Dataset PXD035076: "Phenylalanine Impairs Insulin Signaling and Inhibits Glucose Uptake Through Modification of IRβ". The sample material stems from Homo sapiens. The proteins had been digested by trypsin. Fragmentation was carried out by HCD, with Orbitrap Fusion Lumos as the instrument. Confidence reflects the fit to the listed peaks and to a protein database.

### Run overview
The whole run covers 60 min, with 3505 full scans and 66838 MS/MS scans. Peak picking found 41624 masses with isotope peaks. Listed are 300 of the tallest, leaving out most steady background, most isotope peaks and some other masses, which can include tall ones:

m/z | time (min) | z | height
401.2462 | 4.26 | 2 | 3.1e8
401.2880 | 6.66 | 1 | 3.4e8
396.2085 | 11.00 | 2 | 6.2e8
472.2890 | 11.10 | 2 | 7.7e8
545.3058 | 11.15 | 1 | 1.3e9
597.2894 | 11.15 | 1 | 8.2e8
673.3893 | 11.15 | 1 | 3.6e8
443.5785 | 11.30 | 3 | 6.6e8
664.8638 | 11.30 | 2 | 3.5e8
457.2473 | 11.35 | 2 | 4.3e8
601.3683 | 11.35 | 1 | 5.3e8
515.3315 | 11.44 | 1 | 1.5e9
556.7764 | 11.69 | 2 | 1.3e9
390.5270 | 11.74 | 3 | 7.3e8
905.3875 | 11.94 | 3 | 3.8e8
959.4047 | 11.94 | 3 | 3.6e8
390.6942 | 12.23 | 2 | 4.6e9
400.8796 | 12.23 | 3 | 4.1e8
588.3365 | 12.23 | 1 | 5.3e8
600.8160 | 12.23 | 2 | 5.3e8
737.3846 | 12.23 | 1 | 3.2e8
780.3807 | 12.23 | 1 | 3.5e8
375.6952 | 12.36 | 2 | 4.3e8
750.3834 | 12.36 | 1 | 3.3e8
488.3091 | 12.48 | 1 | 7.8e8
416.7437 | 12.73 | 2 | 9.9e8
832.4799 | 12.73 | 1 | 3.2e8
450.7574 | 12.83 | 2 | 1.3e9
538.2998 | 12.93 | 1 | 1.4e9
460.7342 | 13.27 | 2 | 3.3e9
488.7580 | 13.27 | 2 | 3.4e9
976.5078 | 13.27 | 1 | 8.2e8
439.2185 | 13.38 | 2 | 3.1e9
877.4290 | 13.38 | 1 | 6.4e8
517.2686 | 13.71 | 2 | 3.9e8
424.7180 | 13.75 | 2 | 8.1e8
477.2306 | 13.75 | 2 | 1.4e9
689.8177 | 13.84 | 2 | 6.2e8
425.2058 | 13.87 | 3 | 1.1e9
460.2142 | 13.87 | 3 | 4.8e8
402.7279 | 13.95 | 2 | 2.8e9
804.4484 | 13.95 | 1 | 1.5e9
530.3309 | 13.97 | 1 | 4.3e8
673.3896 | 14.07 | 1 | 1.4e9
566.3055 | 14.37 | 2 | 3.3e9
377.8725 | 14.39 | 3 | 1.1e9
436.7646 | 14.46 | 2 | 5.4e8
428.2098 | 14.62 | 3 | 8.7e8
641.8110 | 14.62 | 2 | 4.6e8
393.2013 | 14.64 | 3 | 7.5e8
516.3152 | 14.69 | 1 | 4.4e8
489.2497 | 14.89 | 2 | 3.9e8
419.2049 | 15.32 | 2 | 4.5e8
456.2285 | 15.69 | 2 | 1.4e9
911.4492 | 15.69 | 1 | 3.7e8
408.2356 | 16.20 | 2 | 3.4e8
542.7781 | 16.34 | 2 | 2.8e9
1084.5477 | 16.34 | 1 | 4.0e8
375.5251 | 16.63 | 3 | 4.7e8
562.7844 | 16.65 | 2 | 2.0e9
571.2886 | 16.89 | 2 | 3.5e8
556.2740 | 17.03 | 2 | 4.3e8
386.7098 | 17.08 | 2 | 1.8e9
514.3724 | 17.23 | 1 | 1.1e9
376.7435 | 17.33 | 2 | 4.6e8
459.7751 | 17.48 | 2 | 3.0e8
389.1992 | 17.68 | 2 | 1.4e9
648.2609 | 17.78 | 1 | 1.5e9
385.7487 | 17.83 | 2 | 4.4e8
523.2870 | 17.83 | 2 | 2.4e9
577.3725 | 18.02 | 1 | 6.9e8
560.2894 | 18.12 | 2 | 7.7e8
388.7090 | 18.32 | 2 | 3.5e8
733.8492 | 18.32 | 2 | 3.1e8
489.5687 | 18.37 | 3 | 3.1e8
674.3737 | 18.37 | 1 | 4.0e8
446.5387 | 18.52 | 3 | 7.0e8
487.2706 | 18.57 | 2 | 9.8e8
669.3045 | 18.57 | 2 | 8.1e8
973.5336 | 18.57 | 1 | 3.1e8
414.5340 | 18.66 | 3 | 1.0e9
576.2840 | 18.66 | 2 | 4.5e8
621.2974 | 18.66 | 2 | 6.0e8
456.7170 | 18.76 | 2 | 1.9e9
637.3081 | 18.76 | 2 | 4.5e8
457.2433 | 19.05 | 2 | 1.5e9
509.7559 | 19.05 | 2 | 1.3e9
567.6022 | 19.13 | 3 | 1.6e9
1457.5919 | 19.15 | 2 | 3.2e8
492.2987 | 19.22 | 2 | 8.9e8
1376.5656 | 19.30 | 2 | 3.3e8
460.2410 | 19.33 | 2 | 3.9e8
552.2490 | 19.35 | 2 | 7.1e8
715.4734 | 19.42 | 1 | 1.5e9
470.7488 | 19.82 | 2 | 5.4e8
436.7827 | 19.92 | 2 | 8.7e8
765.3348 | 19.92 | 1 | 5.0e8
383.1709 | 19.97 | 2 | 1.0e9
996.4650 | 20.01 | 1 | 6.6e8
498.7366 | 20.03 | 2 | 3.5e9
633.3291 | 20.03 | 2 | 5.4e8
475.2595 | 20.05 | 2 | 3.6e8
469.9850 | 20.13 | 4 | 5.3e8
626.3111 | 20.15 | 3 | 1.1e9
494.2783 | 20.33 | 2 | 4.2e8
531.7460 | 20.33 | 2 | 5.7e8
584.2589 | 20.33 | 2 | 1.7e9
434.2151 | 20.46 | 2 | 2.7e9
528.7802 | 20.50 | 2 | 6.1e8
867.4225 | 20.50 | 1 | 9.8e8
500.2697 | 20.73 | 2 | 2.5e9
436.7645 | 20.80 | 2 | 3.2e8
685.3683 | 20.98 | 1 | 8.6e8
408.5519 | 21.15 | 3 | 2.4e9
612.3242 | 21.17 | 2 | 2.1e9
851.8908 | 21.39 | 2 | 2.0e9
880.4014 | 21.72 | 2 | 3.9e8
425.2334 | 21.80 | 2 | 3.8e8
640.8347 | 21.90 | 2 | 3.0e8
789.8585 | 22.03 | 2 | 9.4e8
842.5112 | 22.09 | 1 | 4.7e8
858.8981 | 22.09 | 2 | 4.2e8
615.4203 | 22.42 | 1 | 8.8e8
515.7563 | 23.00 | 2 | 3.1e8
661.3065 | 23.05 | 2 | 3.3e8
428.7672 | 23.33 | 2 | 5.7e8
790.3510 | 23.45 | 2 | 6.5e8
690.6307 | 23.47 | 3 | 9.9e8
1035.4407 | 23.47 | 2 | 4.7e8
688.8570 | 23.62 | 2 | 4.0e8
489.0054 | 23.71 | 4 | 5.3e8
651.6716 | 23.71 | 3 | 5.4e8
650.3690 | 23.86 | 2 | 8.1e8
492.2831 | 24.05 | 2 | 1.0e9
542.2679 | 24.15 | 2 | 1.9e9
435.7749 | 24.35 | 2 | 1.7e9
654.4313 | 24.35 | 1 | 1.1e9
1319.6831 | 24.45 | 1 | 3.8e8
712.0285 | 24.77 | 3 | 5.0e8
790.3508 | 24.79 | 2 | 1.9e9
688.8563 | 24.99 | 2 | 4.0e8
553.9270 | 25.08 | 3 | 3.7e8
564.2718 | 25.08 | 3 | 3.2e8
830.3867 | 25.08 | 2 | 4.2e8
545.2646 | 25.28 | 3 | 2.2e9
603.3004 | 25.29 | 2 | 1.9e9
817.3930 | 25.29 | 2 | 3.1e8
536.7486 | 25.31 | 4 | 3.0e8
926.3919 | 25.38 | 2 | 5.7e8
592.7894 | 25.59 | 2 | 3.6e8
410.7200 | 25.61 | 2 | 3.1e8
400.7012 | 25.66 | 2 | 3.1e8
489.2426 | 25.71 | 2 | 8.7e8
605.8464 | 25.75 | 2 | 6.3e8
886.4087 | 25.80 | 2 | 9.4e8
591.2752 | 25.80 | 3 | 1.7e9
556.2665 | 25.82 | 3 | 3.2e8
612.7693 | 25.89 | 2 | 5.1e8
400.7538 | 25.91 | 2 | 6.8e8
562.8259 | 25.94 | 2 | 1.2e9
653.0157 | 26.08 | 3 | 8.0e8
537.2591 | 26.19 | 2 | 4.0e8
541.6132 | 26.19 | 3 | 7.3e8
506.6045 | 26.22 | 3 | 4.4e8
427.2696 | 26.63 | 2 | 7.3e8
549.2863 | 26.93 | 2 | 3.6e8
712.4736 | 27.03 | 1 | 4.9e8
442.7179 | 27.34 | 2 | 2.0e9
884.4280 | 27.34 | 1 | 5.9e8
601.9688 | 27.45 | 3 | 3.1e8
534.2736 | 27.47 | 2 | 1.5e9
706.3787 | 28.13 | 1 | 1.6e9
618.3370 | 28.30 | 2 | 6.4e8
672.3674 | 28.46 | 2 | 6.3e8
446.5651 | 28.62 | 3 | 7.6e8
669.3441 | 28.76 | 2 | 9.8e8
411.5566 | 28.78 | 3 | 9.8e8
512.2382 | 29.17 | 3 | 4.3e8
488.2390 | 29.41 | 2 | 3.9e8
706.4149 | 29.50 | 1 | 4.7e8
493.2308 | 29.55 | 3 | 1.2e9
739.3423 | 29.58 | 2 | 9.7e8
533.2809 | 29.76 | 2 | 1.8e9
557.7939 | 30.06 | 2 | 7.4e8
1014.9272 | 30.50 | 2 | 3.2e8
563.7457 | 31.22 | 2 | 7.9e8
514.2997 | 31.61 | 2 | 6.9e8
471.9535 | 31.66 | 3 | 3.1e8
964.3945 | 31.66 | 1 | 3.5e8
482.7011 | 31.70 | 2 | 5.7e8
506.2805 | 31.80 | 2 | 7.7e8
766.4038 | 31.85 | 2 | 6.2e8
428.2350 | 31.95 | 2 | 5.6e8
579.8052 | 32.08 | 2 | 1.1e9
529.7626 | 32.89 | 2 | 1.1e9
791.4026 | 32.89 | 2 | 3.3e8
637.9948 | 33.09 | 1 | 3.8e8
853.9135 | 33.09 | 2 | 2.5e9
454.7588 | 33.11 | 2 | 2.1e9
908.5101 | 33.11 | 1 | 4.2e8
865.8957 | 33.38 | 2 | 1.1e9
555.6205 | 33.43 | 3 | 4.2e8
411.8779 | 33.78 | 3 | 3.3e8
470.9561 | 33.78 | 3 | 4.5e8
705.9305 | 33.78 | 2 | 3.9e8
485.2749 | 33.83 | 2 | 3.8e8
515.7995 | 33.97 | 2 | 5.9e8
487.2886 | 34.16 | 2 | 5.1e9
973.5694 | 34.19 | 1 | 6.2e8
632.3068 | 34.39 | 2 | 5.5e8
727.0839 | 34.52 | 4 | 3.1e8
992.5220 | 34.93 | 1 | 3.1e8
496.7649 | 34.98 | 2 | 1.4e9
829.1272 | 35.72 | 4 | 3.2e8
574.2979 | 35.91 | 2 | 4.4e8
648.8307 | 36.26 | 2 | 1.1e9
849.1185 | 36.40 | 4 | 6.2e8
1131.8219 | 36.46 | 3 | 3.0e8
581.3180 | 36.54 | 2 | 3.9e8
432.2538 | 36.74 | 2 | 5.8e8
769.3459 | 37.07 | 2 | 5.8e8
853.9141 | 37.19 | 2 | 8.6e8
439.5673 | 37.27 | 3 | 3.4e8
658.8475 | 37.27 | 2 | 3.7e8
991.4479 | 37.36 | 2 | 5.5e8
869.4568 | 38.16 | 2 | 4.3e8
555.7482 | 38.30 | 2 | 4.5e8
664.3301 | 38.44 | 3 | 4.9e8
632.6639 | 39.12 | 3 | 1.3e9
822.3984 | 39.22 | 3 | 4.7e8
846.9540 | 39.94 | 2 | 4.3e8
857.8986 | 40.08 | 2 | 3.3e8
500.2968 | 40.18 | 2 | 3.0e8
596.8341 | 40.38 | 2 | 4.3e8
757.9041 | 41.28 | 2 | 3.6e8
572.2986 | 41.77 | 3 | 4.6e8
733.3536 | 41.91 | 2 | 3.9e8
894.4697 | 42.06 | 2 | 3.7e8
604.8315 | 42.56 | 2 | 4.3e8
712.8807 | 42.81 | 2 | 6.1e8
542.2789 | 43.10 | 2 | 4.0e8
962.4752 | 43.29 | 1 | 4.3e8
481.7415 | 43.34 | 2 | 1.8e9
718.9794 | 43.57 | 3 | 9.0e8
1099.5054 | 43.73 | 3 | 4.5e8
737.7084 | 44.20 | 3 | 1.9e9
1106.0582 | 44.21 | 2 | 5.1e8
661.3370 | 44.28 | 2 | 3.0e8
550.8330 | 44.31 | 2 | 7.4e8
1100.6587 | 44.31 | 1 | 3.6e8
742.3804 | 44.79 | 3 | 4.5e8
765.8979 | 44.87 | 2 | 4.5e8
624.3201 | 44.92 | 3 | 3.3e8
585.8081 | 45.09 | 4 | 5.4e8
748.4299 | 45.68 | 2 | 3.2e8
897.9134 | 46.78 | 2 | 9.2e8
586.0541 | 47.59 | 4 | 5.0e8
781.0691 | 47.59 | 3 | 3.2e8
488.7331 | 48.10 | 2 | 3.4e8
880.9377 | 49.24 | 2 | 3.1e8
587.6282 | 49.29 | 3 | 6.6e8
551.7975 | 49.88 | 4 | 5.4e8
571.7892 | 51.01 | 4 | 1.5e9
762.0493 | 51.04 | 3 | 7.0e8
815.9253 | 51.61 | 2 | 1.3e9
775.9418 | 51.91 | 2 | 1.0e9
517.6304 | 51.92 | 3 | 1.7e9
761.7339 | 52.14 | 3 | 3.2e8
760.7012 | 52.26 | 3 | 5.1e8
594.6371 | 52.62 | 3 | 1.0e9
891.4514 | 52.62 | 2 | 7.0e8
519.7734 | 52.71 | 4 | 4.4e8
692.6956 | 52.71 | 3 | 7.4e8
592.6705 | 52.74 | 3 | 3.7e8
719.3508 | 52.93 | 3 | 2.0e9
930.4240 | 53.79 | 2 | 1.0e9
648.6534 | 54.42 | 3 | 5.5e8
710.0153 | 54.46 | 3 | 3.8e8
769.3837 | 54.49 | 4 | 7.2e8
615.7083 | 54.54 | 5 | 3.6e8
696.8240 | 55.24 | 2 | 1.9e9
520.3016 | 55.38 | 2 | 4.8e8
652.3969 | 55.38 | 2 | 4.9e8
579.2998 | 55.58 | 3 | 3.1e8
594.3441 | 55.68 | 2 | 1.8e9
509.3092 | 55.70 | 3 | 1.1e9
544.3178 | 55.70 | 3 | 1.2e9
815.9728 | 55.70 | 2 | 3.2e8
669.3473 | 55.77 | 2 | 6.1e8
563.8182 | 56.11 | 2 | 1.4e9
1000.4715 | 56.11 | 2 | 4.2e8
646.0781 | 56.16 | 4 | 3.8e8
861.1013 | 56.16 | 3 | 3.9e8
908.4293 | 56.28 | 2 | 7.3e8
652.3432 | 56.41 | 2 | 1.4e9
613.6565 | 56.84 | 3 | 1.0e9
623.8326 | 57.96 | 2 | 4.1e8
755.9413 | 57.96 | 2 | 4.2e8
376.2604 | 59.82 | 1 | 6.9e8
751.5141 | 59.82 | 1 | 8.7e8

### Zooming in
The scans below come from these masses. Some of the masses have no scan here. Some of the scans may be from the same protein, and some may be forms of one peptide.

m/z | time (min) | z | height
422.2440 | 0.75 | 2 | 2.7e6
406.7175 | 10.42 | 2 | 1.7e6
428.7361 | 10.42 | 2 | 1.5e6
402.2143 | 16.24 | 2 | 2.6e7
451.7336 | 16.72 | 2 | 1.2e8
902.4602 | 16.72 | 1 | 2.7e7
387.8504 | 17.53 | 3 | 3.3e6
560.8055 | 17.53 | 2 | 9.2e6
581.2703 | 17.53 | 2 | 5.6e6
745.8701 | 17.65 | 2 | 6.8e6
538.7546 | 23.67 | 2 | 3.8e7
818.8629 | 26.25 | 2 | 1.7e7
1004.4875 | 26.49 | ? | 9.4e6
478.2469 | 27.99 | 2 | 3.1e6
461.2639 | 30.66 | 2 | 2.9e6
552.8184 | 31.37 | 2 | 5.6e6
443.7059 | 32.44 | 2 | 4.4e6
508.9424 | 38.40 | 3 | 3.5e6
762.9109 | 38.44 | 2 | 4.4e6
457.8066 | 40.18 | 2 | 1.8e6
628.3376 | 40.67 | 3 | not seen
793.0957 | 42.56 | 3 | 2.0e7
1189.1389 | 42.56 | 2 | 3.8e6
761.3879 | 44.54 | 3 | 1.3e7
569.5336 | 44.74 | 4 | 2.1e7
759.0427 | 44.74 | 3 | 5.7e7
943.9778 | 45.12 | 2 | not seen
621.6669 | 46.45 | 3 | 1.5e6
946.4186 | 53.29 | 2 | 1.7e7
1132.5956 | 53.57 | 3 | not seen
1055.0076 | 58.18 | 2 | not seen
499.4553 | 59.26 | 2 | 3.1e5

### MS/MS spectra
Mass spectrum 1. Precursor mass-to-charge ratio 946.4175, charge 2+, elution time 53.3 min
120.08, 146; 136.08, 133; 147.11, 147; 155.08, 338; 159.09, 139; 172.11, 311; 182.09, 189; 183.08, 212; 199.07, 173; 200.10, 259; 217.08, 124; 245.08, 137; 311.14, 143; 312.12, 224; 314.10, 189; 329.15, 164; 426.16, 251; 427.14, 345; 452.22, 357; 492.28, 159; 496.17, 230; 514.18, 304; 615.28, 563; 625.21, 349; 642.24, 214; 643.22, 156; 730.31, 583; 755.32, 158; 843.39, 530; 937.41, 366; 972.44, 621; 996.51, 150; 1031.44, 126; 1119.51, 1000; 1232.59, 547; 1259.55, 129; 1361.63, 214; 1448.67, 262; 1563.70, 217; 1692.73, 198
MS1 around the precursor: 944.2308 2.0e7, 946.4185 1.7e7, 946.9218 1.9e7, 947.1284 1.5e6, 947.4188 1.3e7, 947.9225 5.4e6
Matched peaks: nothing assigned
Best match: unidentified

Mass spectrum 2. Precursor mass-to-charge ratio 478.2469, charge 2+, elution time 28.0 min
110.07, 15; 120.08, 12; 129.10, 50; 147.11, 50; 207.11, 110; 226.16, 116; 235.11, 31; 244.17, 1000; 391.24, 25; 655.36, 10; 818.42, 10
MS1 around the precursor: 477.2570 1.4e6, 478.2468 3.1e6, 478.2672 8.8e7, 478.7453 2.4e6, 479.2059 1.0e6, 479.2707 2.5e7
Matched peaks:
m/z 655.36: y5
m/z 818.42: y6
m/z 110.07: imm. H
m/z 120.08: imm. F
Best match: HYYFLGR
Chance of being right: 90%
Lower-ranked matches: none

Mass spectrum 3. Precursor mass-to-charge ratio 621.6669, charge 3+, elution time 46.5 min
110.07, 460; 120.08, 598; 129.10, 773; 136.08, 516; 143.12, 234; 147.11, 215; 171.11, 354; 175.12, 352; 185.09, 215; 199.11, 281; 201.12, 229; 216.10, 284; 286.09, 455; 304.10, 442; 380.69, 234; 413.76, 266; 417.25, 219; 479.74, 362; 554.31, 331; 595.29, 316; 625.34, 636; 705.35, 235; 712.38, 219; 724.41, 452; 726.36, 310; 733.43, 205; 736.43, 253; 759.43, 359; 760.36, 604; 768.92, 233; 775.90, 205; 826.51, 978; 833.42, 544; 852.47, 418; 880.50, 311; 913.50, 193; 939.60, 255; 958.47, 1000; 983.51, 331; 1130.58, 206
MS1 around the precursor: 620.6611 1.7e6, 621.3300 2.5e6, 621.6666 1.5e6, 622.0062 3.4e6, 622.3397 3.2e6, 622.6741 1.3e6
Matched peaks:
m/z 175.12: y1
m/z 417.25: y3
m/z 554.31: y4
m/z 625.34: y5
m/z 724.41: y6
m/z 852.47: y7
m/z 983.51: y8
m/z 1130.58: y9
m/z 726.36: y12²⁺
m/z 775.90: y13²⁺
m/z 733.43: b7
m/z 880.50: b8
m/z 110.07: imm. H
m/z 120.08: imm. F
m/z 136.08: imm. Y
Best match: KALVTGYFMQVAHLER
Chance of being right: 90%
Lower-ranked matches: none

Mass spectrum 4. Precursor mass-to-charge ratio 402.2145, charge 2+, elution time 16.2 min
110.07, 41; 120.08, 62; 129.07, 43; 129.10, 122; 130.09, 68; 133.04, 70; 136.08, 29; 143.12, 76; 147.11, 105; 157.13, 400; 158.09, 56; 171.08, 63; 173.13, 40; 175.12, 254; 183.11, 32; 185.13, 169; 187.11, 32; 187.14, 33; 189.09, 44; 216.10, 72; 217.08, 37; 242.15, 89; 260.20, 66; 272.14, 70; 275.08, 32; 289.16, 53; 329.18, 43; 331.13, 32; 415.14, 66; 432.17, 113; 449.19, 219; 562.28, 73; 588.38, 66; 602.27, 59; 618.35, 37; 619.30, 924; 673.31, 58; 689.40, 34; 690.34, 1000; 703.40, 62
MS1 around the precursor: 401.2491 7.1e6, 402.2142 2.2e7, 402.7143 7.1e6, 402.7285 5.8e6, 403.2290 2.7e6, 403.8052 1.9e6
Matched peaks:
m/z 175.12: y1
m/z 289.16: y2
m/z 449.19: y3
m/z 562.28: y4
m/z 619.30: y5
m/z 690.34: y6
m/z 185.13: b2
m/z 242.15: b3
m/z 158.09: y1-NH3
m/z 272.14: y2-NH3
m/z 432.17: y3-NH3
m/z 602.27: y5-NH3
m/z 673.31: y6-NH3
m/z 157.13: a2
m/z 129.07: int(AG)
m/z 275.08: int(C[Carbamidomethyl]N)
m/z 133.04: imm. C(cam)
Best match: IAGLC[Carbamidomethyl]NR
Chance of being right: 95%
Lower-ranked matches: none

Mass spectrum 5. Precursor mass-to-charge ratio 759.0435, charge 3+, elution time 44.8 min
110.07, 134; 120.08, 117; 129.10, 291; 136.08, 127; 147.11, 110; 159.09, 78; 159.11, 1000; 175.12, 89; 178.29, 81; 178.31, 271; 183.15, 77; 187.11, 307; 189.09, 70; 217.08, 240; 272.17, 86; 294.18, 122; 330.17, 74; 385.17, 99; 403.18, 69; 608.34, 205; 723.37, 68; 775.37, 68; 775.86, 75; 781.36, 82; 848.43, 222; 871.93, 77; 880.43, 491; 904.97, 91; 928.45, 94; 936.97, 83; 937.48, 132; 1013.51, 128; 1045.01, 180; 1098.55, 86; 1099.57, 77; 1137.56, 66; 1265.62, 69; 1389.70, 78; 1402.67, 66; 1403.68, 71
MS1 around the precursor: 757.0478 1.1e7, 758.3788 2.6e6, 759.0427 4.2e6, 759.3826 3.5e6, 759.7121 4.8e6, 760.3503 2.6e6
Matched peaks:
m/z 147.11: y1
m/z 294.18: y2
m/z 608.34: y5
m/z 723.37: y6
m/z 1137.56: y9
m/z 1265.62: y10
m/z 1402.67: y11
m/z 775.37: y12²⁺
m/z 880.43: y14²⁺
m/z 936.97: y15²⁺
m/z 1045.01: y17²⁺
m/z 187.11: b2
m/z 403.18: b4
m/z 129.10: y1-H2O
m/z 848.43: y14-CH4SO²⁺
m/z 871.93: y14-NH3²⁺
m/z 928.45: y15-NH3²⁺
m/z 385.17: b4-H2O
m/z 159.11: a2
m/z 189.09: int(SE-CO)
m/z 217.08: int(SE)
m/z 330.17: int(SEL)
m/z 110.07: imm. H
m/z 120.08: imm. F
m/z 159.09: imm. W
m/z 775.86: y12²⁺ 13C
m/z 937.48: y15²⁺ 13C
Best match: SVSELPIM[Oxidation]HQDWLN[Deamidated]GKEFK
Chance of being right: 98%
Lower-ranked matches: none

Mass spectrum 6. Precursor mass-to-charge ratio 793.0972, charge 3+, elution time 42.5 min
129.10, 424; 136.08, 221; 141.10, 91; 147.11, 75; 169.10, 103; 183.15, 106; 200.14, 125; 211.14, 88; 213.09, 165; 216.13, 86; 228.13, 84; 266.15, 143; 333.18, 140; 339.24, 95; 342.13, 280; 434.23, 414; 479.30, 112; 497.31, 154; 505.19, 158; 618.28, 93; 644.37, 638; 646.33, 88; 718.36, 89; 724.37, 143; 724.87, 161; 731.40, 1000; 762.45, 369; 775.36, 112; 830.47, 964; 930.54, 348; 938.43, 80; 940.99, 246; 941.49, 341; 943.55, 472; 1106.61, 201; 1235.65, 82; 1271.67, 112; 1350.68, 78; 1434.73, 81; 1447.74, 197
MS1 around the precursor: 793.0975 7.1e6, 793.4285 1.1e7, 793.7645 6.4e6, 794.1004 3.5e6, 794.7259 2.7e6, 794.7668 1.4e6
Matched peaks:
m/z 147.11: y1
m/z 333.18: y3
m/z 434.23: y4
m/z 644.37: y6
m/z 731.40: y7
m/z 830.47: y8
m/z 943.55: y9
m/z 1106.61: y10
m/z 1235.65: y11
m/z 1350.68: y12
m/z 1447.74: y13
m/z 724.37: y13²⁺
m/z 940.99: y18²⁺
m/z 497.31: b5
m/z 762.45: b8
m/z 930.54: b10
m/z 1271.67: b13
m/z 1434.73: b14
m/z 129.10: y1-H2O
m/z 479.30: b5-H2O
m/z 141.10: int(PA-CO)
m/z 169.10: int(PA)
m/z 183.15: int(PL-CO)
m/z 211.14: int(PL)
m/z 213.09: int(PD)
m/z 216.13: int(SK)
m/z 266.15: int(PPA)
m/z 339.24: int(KPL)
m/z 342.13: int(PDE)
m/z 505.19: int(PDEY)
m/z 618.28: int(PDEYL)
m/z 136.08: imm. Y
m/z 724.87: y13²⁺ 13C
m/z 941.49: y18²⁺ 13C
Best match: ASKPLPPAPAPDEYLVSPITGEK
Chance of being right: 99%
Lower-ranked matches: none

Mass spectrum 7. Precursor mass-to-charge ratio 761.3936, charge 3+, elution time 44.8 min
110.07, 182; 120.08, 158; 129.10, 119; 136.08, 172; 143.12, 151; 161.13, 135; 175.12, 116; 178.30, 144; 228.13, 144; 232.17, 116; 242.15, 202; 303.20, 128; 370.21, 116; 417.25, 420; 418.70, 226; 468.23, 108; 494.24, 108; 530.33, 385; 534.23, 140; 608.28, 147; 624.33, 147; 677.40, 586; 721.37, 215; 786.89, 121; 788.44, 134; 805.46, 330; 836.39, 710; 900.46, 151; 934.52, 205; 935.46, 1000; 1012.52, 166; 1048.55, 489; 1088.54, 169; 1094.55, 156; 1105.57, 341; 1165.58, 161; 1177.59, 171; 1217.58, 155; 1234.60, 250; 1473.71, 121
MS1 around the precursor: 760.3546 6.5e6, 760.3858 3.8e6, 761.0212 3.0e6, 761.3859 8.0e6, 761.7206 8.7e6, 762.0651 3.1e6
Matched peaks:
m/z 721.37: y7
m/z 836.39: y8
m/z 418.70: y8²⁺
m/z 935.46: y9
m/z 468.23: y9²⁺
m/z 1048.55: y10
m/z 1234.60: b11
m/z 129.10: y1-H2O
m/z 1177.59: y11-H2O
m/z 1217.58: b11-NH3
m/z 370.21: int(RNV)
m/z 120.08: imm. F
Best match: SVARNVEVTMFIVDSSGQ[Deamidated]TLK
Chance of being right: 55%
Lower-ranked matches: other (45%)

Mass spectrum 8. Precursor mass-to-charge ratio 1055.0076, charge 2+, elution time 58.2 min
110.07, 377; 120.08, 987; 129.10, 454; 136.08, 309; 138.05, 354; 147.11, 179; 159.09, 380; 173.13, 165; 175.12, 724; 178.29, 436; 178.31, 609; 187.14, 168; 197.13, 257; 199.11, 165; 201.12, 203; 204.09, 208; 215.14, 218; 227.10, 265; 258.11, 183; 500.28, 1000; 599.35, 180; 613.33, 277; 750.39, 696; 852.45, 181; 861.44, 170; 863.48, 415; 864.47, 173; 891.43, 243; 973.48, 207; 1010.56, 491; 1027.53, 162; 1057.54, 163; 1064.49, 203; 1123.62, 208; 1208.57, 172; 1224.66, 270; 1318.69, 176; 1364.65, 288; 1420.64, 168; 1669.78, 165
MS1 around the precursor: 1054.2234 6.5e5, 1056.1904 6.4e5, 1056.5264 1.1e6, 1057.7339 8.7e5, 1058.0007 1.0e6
Matched peaks: nothing assigned
Best match: no peptide assigned

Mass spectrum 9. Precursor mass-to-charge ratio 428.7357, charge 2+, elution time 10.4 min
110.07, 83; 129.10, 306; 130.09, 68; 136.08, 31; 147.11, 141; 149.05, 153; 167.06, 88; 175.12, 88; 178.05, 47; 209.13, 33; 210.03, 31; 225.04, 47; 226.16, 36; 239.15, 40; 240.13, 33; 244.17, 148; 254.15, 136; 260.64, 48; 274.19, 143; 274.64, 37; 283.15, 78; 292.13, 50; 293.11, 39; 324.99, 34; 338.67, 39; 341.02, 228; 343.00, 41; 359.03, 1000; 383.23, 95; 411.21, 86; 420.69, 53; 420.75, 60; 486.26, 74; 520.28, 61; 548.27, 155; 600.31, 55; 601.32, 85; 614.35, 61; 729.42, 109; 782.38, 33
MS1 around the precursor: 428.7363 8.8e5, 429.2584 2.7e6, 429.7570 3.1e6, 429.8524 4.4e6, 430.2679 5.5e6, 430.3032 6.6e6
Matched peaks:
m/z 175.12: y1
m/z 274.19: y2
m/z 486.26: y4
m/z 600.31: y5
m/z 239.15: b2-H2O
m/z 240.13: b2-NH3
Best match: QKNPDVR
Chance of being right: 90%
Lower-ranked matches: none

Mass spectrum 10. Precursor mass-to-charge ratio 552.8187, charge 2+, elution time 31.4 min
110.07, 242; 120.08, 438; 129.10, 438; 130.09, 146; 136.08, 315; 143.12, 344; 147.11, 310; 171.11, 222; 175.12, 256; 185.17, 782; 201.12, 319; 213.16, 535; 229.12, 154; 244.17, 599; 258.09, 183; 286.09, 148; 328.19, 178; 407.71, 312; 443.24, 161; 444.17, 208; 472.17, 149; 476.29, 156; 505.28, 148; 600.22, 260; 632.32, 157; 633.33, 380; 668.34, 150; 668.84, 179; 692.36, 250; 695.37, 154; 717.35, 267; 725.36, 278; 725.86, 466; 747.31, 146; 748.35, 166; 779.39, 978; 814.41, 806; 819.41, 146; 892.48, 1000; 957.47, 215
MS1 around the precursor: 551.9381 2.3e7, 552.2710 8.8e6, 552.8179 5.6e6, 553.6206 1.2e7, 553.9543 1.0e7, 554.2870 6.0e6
Matched peaks:
m/z 175.12: y1
m/z 692.36: y6
m/z 779.39: y7
m/z 892.48: y8
m/z 213.16: b2
m/z 185.17: a2
Best match: VLISTDLTSR
Chance of being right: 99%
Lower-ranked matches: none

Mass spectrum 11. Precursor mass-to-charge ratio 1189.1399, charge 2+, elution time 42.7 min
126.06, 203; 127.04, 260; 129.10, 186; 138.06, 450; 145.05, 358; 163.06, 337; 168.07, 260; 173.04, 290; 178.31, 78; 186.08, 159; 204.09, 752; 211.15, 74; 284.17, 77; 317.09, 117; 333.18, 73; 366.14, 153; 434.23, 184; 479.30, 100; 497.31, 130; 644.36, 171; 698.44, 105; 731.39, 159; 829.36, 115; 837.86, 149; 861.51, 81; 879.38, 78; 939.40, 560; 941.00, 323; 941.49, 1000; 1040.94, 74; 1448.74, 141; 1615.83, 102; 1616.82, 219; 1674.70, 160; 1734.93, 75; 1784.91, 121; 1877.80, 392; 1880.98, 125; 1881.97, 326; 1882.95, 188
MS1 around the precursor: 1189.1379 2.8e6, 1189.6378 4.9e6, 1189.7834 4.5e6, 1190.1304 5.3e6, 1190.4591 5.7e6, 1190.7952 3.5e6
The same neutral mass as scan 6, at another charge and at about the same time. The peaks in common include scan 6's b5, y3, y4, y6, y7 and y18²⁺.
Matched peaks:
m/z 333.18: y3
m/z 434.23: y4
m/z 644.36: y6
m/z 731.39: y7
m/z 1615.83: y15
m/z 1880.98: y18
m/z 941.00: y18²⁺
m/z 497.31: b5
m/z 129.10: y1-H2O
m/z 479.30: b5-H2O
Best match: ASKPLPPAPAPDEYLVSPITGEK
Chance of being right: 90%
Lower-ranked matches: none

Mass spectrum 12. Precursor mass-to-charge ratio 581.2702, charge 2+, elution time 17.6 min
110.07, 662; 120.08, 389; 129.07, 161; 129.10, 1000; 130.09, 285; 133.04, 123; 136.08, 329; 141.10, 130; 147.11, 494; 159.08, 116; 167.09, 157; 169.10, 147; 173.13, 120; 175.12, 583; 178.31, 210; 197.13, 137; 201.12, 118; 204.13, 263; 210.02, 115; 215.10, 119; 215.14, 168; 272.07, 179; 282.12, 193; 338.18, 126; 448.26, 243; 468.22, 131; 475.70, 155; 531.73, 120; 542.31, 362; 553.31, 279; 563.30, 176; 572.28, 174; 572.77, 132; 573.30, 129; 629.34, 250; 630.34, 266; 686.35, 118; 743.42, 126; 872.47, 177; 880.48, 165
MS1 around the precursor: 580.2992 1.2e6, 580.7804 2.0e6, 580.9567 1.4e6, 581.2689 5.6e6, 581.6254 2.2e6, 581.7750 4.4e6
Matched peaks:
m/z 147.11: y1
m/z 204.13: y2
m/z 448.26: y4
m/z 686.35: y6
m/z 531.73: y9²⁺
m/z 215.10: b2
m/z 129.10: y1-H2O
m/z 130.09: y1-NH3
m/z 110.07: imm. H
m/z 120.08: imm. F
m/z 133.04: imm. C(cam)
Best match: VDTC[Carbamidomethyl]HTPFGK
Chance of being right: 99%
Lower-ranked matches: none

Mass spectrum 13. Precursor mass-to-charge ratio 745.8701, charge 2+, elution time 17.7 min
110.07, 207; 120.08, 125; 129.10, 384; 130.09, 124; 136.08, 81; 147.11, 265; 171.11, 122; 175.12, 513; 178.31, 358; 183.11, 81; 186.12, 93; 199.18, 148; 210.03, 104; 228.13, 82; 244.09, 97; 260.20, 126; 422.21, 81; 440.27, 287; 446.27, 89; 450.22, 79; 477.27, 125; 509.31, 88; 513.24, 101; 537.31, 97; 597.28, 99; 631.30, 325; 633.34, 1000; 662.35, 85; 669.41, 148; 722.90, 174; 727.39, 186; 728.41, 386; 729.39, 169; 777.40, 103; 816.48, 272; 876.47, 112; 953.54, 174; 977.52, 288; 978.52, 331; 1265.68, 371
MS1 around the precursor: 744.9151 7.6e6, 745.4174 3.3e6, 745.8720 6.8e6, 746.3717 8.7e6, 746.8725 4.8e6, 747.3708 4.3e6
Matched peaks: nothing assigned
Best match: none found

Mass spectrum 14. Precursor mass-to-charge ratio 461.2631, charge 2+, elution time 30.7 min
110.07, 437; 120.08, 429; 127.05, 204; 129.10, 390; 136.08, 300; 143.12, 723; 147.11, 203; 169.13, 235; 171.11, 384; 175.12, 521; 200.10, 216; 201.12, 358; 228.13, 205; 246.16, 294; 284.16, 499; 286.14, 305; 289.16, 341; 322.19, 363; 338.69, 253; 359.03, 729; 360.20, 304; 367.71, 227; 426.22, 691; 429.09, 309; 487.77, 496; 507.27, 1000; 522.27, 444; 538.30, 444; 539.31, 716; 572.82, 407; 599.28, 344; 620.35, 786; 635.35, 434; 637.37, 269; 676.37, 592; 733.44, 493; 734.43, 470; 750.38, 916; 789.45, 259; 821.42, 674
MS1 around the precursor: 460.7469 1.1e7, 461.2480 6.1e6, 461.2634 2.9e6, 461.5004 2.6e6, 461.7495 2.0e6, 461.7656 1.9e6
Matched peaks:
m/z 175.12: y1
m/z 360.20: y3
m/z 507.27: y4
m/z 620.35: y5
m/z 733.44: y6
m/z 284.16: b3-H2O
m/z 120.08: imm. F
Best match: STLLFGQR
Chance of being right: 95%
Lower-ranked matches: none
Looks chimeric with: GDVQAQVGLGQLHLHGGR [z=4] - y3 289.16, y4 426.22, y5 539.31, b6 599.28, y6 676.37, y7 789.45

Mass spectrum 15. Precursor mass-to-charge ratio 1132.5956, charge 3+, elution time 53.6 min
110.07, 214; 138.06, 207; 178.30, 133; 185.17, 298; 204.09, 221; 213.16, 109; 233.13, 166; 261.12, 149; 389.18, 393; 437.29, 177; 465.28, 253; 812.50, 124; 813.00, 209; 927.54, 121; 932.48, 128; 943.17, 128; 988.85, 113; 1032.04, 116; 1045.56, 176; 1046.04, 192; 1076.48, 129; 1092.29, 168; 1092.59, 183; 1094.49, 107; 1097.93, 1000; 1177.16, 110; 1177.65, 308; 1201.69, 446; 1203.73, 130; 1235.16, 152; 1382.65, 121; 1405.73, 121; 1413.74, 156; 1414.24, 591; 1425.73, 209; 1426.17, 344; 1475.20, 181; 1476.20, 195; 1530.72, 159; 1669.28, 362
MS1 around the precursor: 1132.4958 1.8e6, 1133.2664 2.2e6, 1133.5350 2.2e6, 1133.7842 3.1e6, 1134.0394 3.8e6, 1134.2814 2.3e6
Matched peaks: nothing assigned
Best match: not identified

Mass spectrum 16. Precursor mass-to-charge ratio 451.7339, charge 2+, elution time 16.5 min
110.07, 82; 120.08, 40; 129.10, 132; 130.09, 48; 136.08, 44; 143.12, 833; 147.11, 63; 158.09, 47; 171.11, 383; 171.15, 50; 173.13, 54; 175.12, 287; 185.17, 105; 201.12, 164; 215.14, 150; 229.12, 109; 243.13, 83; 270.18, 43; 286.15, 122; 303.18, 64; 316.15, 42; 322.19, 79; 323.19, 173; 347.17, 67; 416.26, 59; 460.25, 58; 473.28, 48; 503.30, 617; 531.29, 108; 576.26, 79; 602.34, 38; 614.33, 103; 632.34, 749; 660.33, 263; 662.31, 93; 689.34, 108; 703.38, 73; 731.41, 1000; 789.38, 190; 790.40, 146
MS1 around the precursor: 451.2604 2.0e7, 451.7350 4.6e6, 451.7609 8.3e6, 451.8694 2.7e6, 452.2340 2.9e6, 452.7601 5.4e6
Matched peaks:
m/z 175.12: y1
m/z 303.18: y2
m/z 416.26: y3
m/z 531.29: y4
m/z 660.33: y5
m/z 243.13: b2
m/z 158.09: y1-NH3
m/z 286.15: y2-NH3
m/z 215.14: a2
Best match: EIEDLQR
Chance of being right: 95%
Lower-ranked matches: none

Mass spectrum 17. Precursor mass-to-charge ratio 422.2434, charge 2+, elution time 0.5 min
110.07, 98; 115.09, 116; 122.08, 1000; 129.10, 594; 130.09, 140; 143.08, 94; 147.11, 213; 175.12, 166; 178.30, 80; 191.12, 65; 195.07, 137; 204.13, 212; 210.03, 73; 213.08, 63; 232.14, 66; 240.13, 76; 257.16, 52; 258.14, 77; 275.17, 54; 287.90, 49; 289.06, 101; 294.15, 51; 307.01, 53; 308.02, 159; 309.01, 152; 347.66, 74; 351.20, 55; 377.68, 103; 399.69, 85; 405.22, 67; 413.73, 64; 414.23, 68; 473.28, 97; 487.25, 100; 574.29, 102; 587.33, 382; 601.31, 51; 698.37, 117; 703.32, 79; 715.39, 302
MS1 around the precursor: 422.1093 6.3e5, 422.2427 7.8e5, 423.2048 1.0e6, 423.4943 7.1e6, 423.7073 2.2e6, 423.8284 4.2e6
Matched peaks:
m/z 175.12: y1
m/z 232.14: y2
m/z 473.28: y5
m/z 587.33: y6
m/z 715.39: y7
m/z 257.16: b2
m/z 240.13: b2-NH3
m/z 413.73: p-NH3²⁺
m/z 414.23: p-NH3²⁺ 13C
Best match: KQNGAIGR
Chance of being right: 99%
Lower-ranked matches: none

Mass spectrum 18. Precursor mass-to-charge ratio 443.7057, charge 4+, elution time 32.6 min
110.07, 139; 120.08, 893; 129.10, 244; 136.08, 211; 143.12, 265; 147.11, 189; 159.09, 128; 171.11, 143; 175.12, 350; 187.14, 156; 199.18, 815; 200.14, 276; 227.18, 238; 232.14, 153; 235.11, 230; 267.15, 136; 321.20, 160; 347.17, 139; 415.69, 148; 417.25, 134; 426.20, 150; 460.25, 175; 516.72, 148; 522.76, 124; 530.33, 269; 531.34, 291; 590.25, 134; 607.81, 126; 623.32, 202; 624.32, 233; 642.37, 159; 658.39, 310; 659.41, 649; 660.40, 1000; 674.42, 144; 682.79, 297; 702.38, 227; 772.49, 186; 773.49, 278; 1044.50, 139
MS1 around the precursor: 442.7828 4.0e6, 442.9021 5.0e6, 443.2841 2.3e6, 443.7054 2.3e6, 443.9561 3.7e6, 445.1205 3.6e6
Matched peaks:
m/z 175.12: y1
m/z 415.69: y6²⁺
m/z 516.72: y8²⁺
m/z 590.25: y9²⁺
m/z 682.79: y11²⁺
m/z 267.15: a2
m/z 110.07: imm. H
m/z 120.08: imm. F
Best match: FFIGQFSDDRHC[Carbamidomethyl]SR
Chance of being right: 90%
Lower-ranked matches: none

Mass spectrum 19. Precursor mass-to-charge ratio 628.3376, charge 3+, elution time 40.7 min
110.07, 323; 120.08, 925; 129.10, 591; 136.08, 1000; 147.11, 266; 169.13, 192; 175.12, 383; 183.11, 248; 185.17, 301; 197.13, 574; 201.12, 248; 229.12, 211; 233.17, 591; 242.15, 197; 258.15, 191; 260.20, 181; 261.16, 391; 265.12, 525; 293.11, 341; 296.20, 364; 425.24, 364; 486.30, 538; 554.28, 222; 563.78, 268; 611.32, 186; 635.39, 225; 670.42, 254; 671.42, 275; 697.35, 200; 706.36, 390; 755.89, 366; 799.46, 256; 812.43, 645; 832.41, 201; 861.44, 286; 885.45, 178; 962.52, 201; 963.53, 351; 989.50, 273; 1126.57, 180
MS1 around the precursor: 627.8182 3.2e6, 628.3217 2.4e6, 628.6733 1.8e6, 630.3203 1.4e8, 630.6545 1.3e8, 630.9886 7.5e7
Matched peaks: nothing assigned
Best match: not identified

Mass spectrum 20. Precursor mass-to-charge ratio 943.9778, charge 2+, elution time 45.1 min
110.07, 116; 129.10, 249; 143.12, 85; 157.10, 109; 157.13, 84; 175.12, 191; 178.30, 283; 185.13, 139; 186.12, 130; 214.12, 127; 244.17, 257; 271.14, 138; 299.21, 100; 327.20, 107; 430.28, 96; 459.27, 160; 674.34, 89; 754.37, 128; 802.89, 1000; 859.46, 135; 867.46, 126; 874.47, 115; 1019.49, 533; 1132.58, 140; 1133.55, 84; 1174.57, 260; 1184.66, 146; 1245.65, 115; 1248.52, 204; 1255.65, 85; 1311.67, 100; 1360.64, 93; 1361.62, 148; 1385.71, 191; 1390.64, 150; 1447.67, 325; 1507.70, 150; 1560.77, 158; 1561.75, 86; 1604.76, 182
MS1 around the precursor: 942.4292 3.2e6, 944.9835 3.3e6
Matched peaks:
m/z 175.12: y1
m/z 430.28: y4
m/z 874.47: y8
m/z 1174.57: y11
m/z 1360.64: y12
m/z 1447.67: y13
m/z 157.10: b2
m/z 214.12: b3
m/z 327.20: b4
m/z 129.10: a2
m/z 186.12: a3
m/z 299.21: a4
Best match: GVGIISE[Carbamidomethyl]GNETVEDIAAR
Chance of being right: 65%
Lower-ranked matches: GVGIISEGNE[Carbamidomethyl]TVEDIAAR (10%); other (25%)
These differ only in where the modification sits.

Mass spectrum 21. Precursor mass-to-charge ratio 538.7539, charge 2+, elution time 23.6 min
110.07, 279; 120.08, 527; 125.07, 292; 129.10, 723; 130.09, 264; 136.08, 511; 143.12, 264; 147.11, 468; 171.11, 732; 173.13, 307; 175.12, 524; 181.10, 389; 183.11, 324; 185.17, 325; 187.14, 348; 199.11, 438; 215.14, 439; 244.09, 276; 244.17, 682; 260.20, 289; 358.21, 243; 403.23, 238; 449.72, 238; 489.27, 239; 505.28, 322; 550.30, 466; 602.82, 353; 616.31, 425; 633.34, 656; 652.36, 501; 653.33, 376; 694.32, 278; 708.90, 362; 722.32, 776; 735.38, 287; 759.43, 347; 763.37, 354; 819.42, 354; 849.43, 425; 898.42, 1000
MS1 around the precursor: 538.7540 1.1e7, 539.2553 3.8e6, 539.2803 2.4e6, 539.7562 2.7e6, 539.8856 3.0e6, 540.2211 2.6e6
Matched peaks: nothing assigned
Best match: no reliable match

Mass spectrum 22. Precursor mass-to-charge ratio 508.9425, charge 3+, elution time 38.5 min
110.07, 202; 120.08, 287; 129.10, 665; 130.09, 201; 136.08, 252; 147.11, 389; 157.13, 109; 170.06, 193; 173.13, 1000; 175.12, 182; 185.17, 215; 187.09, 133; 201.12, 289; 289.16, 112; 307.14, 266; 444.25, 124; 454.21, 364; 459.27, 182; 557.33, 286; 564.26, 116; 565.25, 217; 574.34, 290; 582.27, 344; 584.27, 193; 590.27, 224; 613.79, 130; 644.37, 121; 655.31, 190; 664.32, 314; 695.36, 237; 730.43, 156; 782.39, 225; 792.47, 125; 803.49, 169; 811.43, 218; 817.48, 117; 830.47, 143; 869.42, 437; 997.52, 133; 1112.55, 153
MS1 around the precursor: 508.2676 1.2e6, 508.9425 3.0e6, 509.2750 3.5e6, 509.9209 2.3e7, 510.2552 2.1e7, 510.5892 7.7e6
Matched peaks:
m/z 147.11: y1
m/z 307.14: y2
m/z 454.21: y3
m/z 582.27: y4
m/z 695.36: y5
m/z 782.39: y6
m/z 869.42: y7
m/z 444.25: b4
m/z 557.33: b5
m/z 830.47: b8
m/z 129.10: y1-H2O
m/z 130.09: y1-NH3
m/z 564.26: y4-H2O
m/z 565.25: y4-NH3
m/z 120.08: imm. F
Best match: LKDSLVSSLQFC[Carbamidomethyl]K
Chance of being right: 99%
Lower-ranked matches: none

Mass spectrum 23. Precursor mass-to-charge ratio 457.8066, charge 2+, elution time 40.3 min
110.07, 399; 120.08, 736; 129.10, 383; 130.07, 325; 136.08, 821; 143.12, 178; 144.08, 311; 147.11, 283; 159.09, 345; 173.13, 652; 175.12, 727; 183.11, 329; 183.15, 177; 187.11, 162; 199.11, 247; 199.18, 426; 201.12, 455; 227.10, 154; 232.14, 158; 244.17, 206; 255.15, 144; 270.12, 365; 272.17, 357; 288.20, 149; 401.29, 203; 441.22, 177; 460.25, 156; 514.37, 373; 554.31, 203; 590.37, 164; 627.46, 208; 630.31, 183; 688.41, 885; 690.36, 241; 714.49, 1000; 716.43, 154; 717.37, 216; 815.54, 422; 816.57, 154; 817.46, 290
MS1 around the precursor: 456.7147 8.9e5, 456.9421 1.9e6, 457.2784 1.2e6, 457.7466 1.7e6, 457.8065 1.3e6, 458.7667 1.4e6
Matched peaks:
m/z 175.12: y1
m/z 288.20: y2
m/z 401.29: y3
m/z 514.37: y4
m/z 627.46: y5
m/z 714.49: y6
m/z 815.54: y7
m/z 201.12: b2
m/z 183.11: b2-H2O
m/z 173.13: a2
Best match: VTSLILIR
Chance of being right: 99%
Lower-ranked matches: none

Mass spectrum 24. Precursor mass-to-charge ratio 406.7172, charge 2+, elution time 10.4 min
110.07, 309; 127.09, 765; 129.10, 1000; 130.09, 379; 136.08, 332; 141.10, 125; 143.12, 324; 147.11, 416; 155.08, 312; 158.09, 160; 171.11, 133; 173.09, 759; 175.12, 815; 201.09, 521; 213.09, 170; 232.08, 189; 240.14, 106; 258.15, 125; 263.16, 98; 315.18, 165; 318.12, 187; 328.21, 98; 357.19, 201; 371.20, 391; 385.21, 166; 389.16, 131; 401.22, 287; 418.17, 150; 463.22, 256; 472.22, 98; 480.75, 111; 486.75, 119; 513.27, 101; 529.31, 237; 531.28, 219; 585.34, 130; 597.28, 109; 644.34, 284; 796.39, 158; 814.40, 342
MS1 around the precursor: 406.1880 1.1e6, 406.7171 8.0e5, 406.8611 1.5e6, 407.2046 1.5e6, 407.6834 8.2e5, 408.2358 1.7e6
Matched peaks:
m/z 175.12: y1
m/z 401.22: y3
m/z 529.31: y4
m/z 644.34: y5
m/z 371.20: y6²⁺
m/z 158.09: y1-NH3
m/z 141.10: a2
Best match: APDKPER
Chance of being right: 99%
Lower-ranked matches: none

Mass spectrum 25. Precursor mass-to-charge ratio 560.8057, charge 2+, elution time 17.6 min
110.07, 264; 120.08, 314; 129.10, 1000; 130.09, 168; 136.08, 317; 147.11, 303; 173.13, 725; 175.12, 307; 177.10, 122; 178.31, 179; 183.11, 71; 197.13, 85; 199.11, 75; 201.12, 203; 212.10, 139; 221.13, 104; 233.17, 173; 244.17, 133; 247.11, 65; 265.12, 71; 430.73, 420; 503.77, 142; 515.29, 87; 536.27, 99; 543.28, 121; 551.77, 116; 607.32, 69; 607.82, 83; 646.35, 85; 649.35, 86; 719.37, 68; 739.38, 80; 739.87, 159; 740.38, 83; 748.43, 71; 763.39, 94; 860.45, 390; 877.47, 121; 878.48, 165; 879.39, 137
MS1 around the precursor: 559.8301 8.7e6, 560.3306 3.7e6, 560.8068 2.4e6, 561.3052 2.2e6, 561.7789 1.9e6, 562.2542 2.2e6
Matched peaks:
m/z 175.12: y1
m/z 536.27: y4
m/z 649.35: y5
m/z 860.45: y7
m/z 430.73: y7²⁺
m/z 233.17: a2
m/z 110.07: imm. H
m/z 120.08: imm. F
Best match: FLPNLHSHR
Chance of being right: 90%
Lower-ranked matches: none

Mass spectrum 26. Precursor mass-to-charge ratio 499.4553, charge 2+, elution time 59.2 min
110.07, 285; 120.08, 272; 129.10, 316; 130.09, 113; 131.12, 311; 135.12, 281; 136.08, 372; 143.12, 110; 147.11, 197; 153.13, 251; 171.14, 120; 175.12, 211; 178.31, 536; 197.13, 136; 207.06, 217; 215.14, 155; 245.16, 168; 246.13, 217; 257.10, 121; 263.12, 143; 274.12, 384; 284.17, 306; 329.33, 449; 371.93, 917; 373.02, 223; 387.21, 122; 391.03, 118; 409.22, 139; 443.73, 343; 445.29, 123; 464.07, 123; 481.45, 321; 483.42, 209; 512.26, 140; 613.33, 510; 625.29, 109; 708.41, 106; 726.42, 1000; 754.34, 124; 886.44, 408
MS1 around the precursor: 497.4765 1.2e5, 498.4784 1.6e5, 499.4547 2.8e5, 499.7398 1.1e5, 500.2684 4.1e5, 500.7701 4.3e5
Matched peaks: nothing assigned
Best match: unknown

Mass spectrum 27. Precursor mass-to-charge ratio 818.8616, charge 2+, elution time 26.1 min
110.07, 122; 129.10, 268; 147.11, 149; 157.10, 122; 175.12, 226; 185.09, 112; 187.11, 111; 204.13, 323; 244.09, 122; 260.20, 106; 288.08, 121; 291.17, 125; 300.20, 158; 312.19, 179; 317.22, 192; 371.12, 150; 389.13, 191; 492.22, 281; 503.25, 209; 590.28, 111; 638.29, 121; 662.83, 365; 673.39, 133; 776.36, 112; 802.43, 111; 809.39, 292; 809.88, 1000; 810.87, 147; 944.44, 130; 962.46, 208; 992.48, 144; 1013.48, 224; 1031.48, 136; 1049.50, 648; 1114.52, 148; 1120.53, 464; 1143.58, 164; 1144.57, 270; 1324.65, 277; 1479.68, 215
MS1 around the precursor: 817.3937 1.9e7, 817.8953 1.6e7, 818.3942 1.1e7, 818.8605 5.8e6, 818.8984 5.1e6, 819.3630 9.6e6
Matched peaks:
m/z 175.12: y1
m/z 992.48: y8
m/z 1049.50: y9
m/z 1120.53: y10
m/z 1031.48: y9-H2O
Best match: GESENAGTNQ[Deamidated]ETRSR
Chance of being right: 25%
Lower-ranked matches: GESENAGTN[Deamidated]QETRSR (10%); VSSSERHSSSDEGSGK isolated at M+1 (10%); GESENAGTNQETR[Deamidated]SR (10%); other (45%)

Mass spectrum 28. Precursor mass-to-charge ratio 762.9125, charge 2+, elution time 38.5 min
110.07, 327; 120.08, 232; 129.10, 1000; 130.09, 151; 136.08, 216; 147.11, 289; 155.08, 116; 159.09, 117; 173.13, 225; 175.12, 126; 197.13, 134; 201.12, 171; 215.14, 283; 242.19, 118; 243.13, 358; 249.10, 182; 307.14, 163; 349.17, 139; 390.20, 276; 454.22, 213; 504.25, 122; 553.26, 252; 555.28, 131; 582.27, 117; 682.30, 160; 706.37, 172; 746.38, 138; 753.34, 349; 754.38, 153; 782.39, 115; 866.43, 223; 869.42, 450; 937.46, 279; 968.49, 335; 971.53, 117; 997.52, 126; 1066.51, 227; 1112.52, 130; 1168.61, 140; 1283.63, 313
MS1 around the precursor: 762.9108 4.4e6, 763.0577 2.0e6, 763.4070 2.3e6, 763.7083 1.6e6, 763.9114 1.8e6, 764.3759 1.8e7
The same neutral mass as scan 22, at another charge and at about the same time. Recurring here: scan 22's y1, y2, y3, y4, y6 and y7.
Matched peaks:
m/z 147.11: y1
m/z 307.14: y2
m/z 454.22: y3
m/z 582.27: y4
m/z 782.39: y6
m/z 869.42: y7
m/z 968.49: y8
m/z 1168.61: y10
m/z 1283.63: y11
m/z 706.37: y12²⁺
m/z 242.19: b2
m/z 129.10: y1-H2O
m/z 130.09: y1-NH3
m/z 120.08: imm. F
Best match: LKDSLVSSLQFC[Carbamidomethyl]K
Chance of being right: 99%
Lower-ranked matches: none

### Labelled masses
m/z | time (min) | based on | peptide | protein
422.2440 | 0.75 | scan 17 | KQNGAIGR | DHX15
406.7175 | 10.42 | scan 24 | APDKPER | DOCK4
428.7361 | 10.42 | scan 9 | QKNPDVR | USP48
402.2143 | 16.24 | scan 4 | IAGLC[Carbamidomethyl]NR | ATP1A1 (or a close relative)
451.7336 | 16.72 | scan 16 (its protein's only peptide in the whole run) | EIEDLQR | MYO10 (rests on one peptide)
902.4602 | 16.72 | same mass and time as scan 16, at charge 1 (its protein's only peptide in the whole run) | EIEDLQR | MYO10 (rests on one peptide)
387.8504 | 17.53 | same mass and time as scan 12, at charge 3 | VDTC[Carbamidomethyl]HTPFGK | MSH6
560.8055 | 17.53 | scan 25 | FLPNLHSHR | -
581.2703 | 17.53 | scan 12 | VDTC[Carbamidomethyl]HTPFGK | MSH6
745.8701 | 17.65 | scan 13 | not assigned | -
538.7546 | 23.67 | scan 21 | not assigned | -
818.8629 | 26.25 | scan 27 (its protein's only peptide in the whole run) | GESENAGTNQ[Deamidated]ETRSR (only a guess) | SRSF4, if the peptide is right (rests on one peptide)
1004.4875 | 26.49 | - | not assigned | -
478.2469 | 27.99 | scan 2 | HYYFLGR | UBE3C
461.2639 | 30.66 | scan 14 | STLLFGQR | KIF5B
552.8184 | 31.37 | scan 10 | VLISTDLTSR | DDX20
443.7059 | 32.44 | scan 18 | FFIGQFSDDRHC[Carbamidomethyl]SR | MSH6
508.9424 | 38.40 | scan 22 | LKDSLVSSLQFC[Carbamidomethyl]K | CPSF2
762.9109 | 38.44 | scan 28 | LKDSLVSSLQFC[Carbamidomethyl]K | CPSF2
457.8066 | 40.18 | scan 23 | VTSLILIR | TMEM131L
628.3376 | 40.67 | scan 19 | not assigned | -
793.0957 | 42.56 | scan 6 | ASKPLPPAPAPDEYLVSPITGEK | SF3A1
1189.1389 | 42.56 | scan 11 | ASKPLPPAPAPDEYLVSPITGEK | SF3A1
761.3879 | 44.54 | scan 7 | SVARNVEVTMFIVDSSGQ[Deamidated]TLK (uncertain) | DOCK4, if the peptide is right
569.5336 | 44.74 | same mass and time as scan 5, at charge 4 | SVSELPIM[Oxidation]HQDWLN[Deamidated]GKEFK | -
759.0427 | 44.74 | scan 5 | SVSELPIM[Oxidation]HQDWLN[Deamidated]GKEFK | -
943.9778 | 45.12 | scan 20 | GVGIISE[Carbamidomethyl]GNETVEDIAAR (uncertain) | ATP1A1 (or a close relative), if the peptide is right
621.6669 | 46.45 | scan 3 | KALVTGYFMQVAHLER | DHX15
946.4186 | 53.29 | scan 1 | not assigned | -
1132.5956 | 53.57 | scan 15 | not assigned | -
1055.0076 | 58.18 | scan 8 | not assigned | -
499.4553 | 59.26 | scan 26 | not assigned | -

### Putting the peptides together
- Scans 3 and 17: 2 peptides of ATP-dependent RNA helicase DHX15 (DHX15, O43143). These scans cover residues 408-415 and 691-706 of its 795 residues.
- Scans 12 and 18: 2 peptides of DNA mismatch repair protein Msh6 (MSH6, P52701). These scans cover residues 568-581 and 762-771 of its 1360 residues.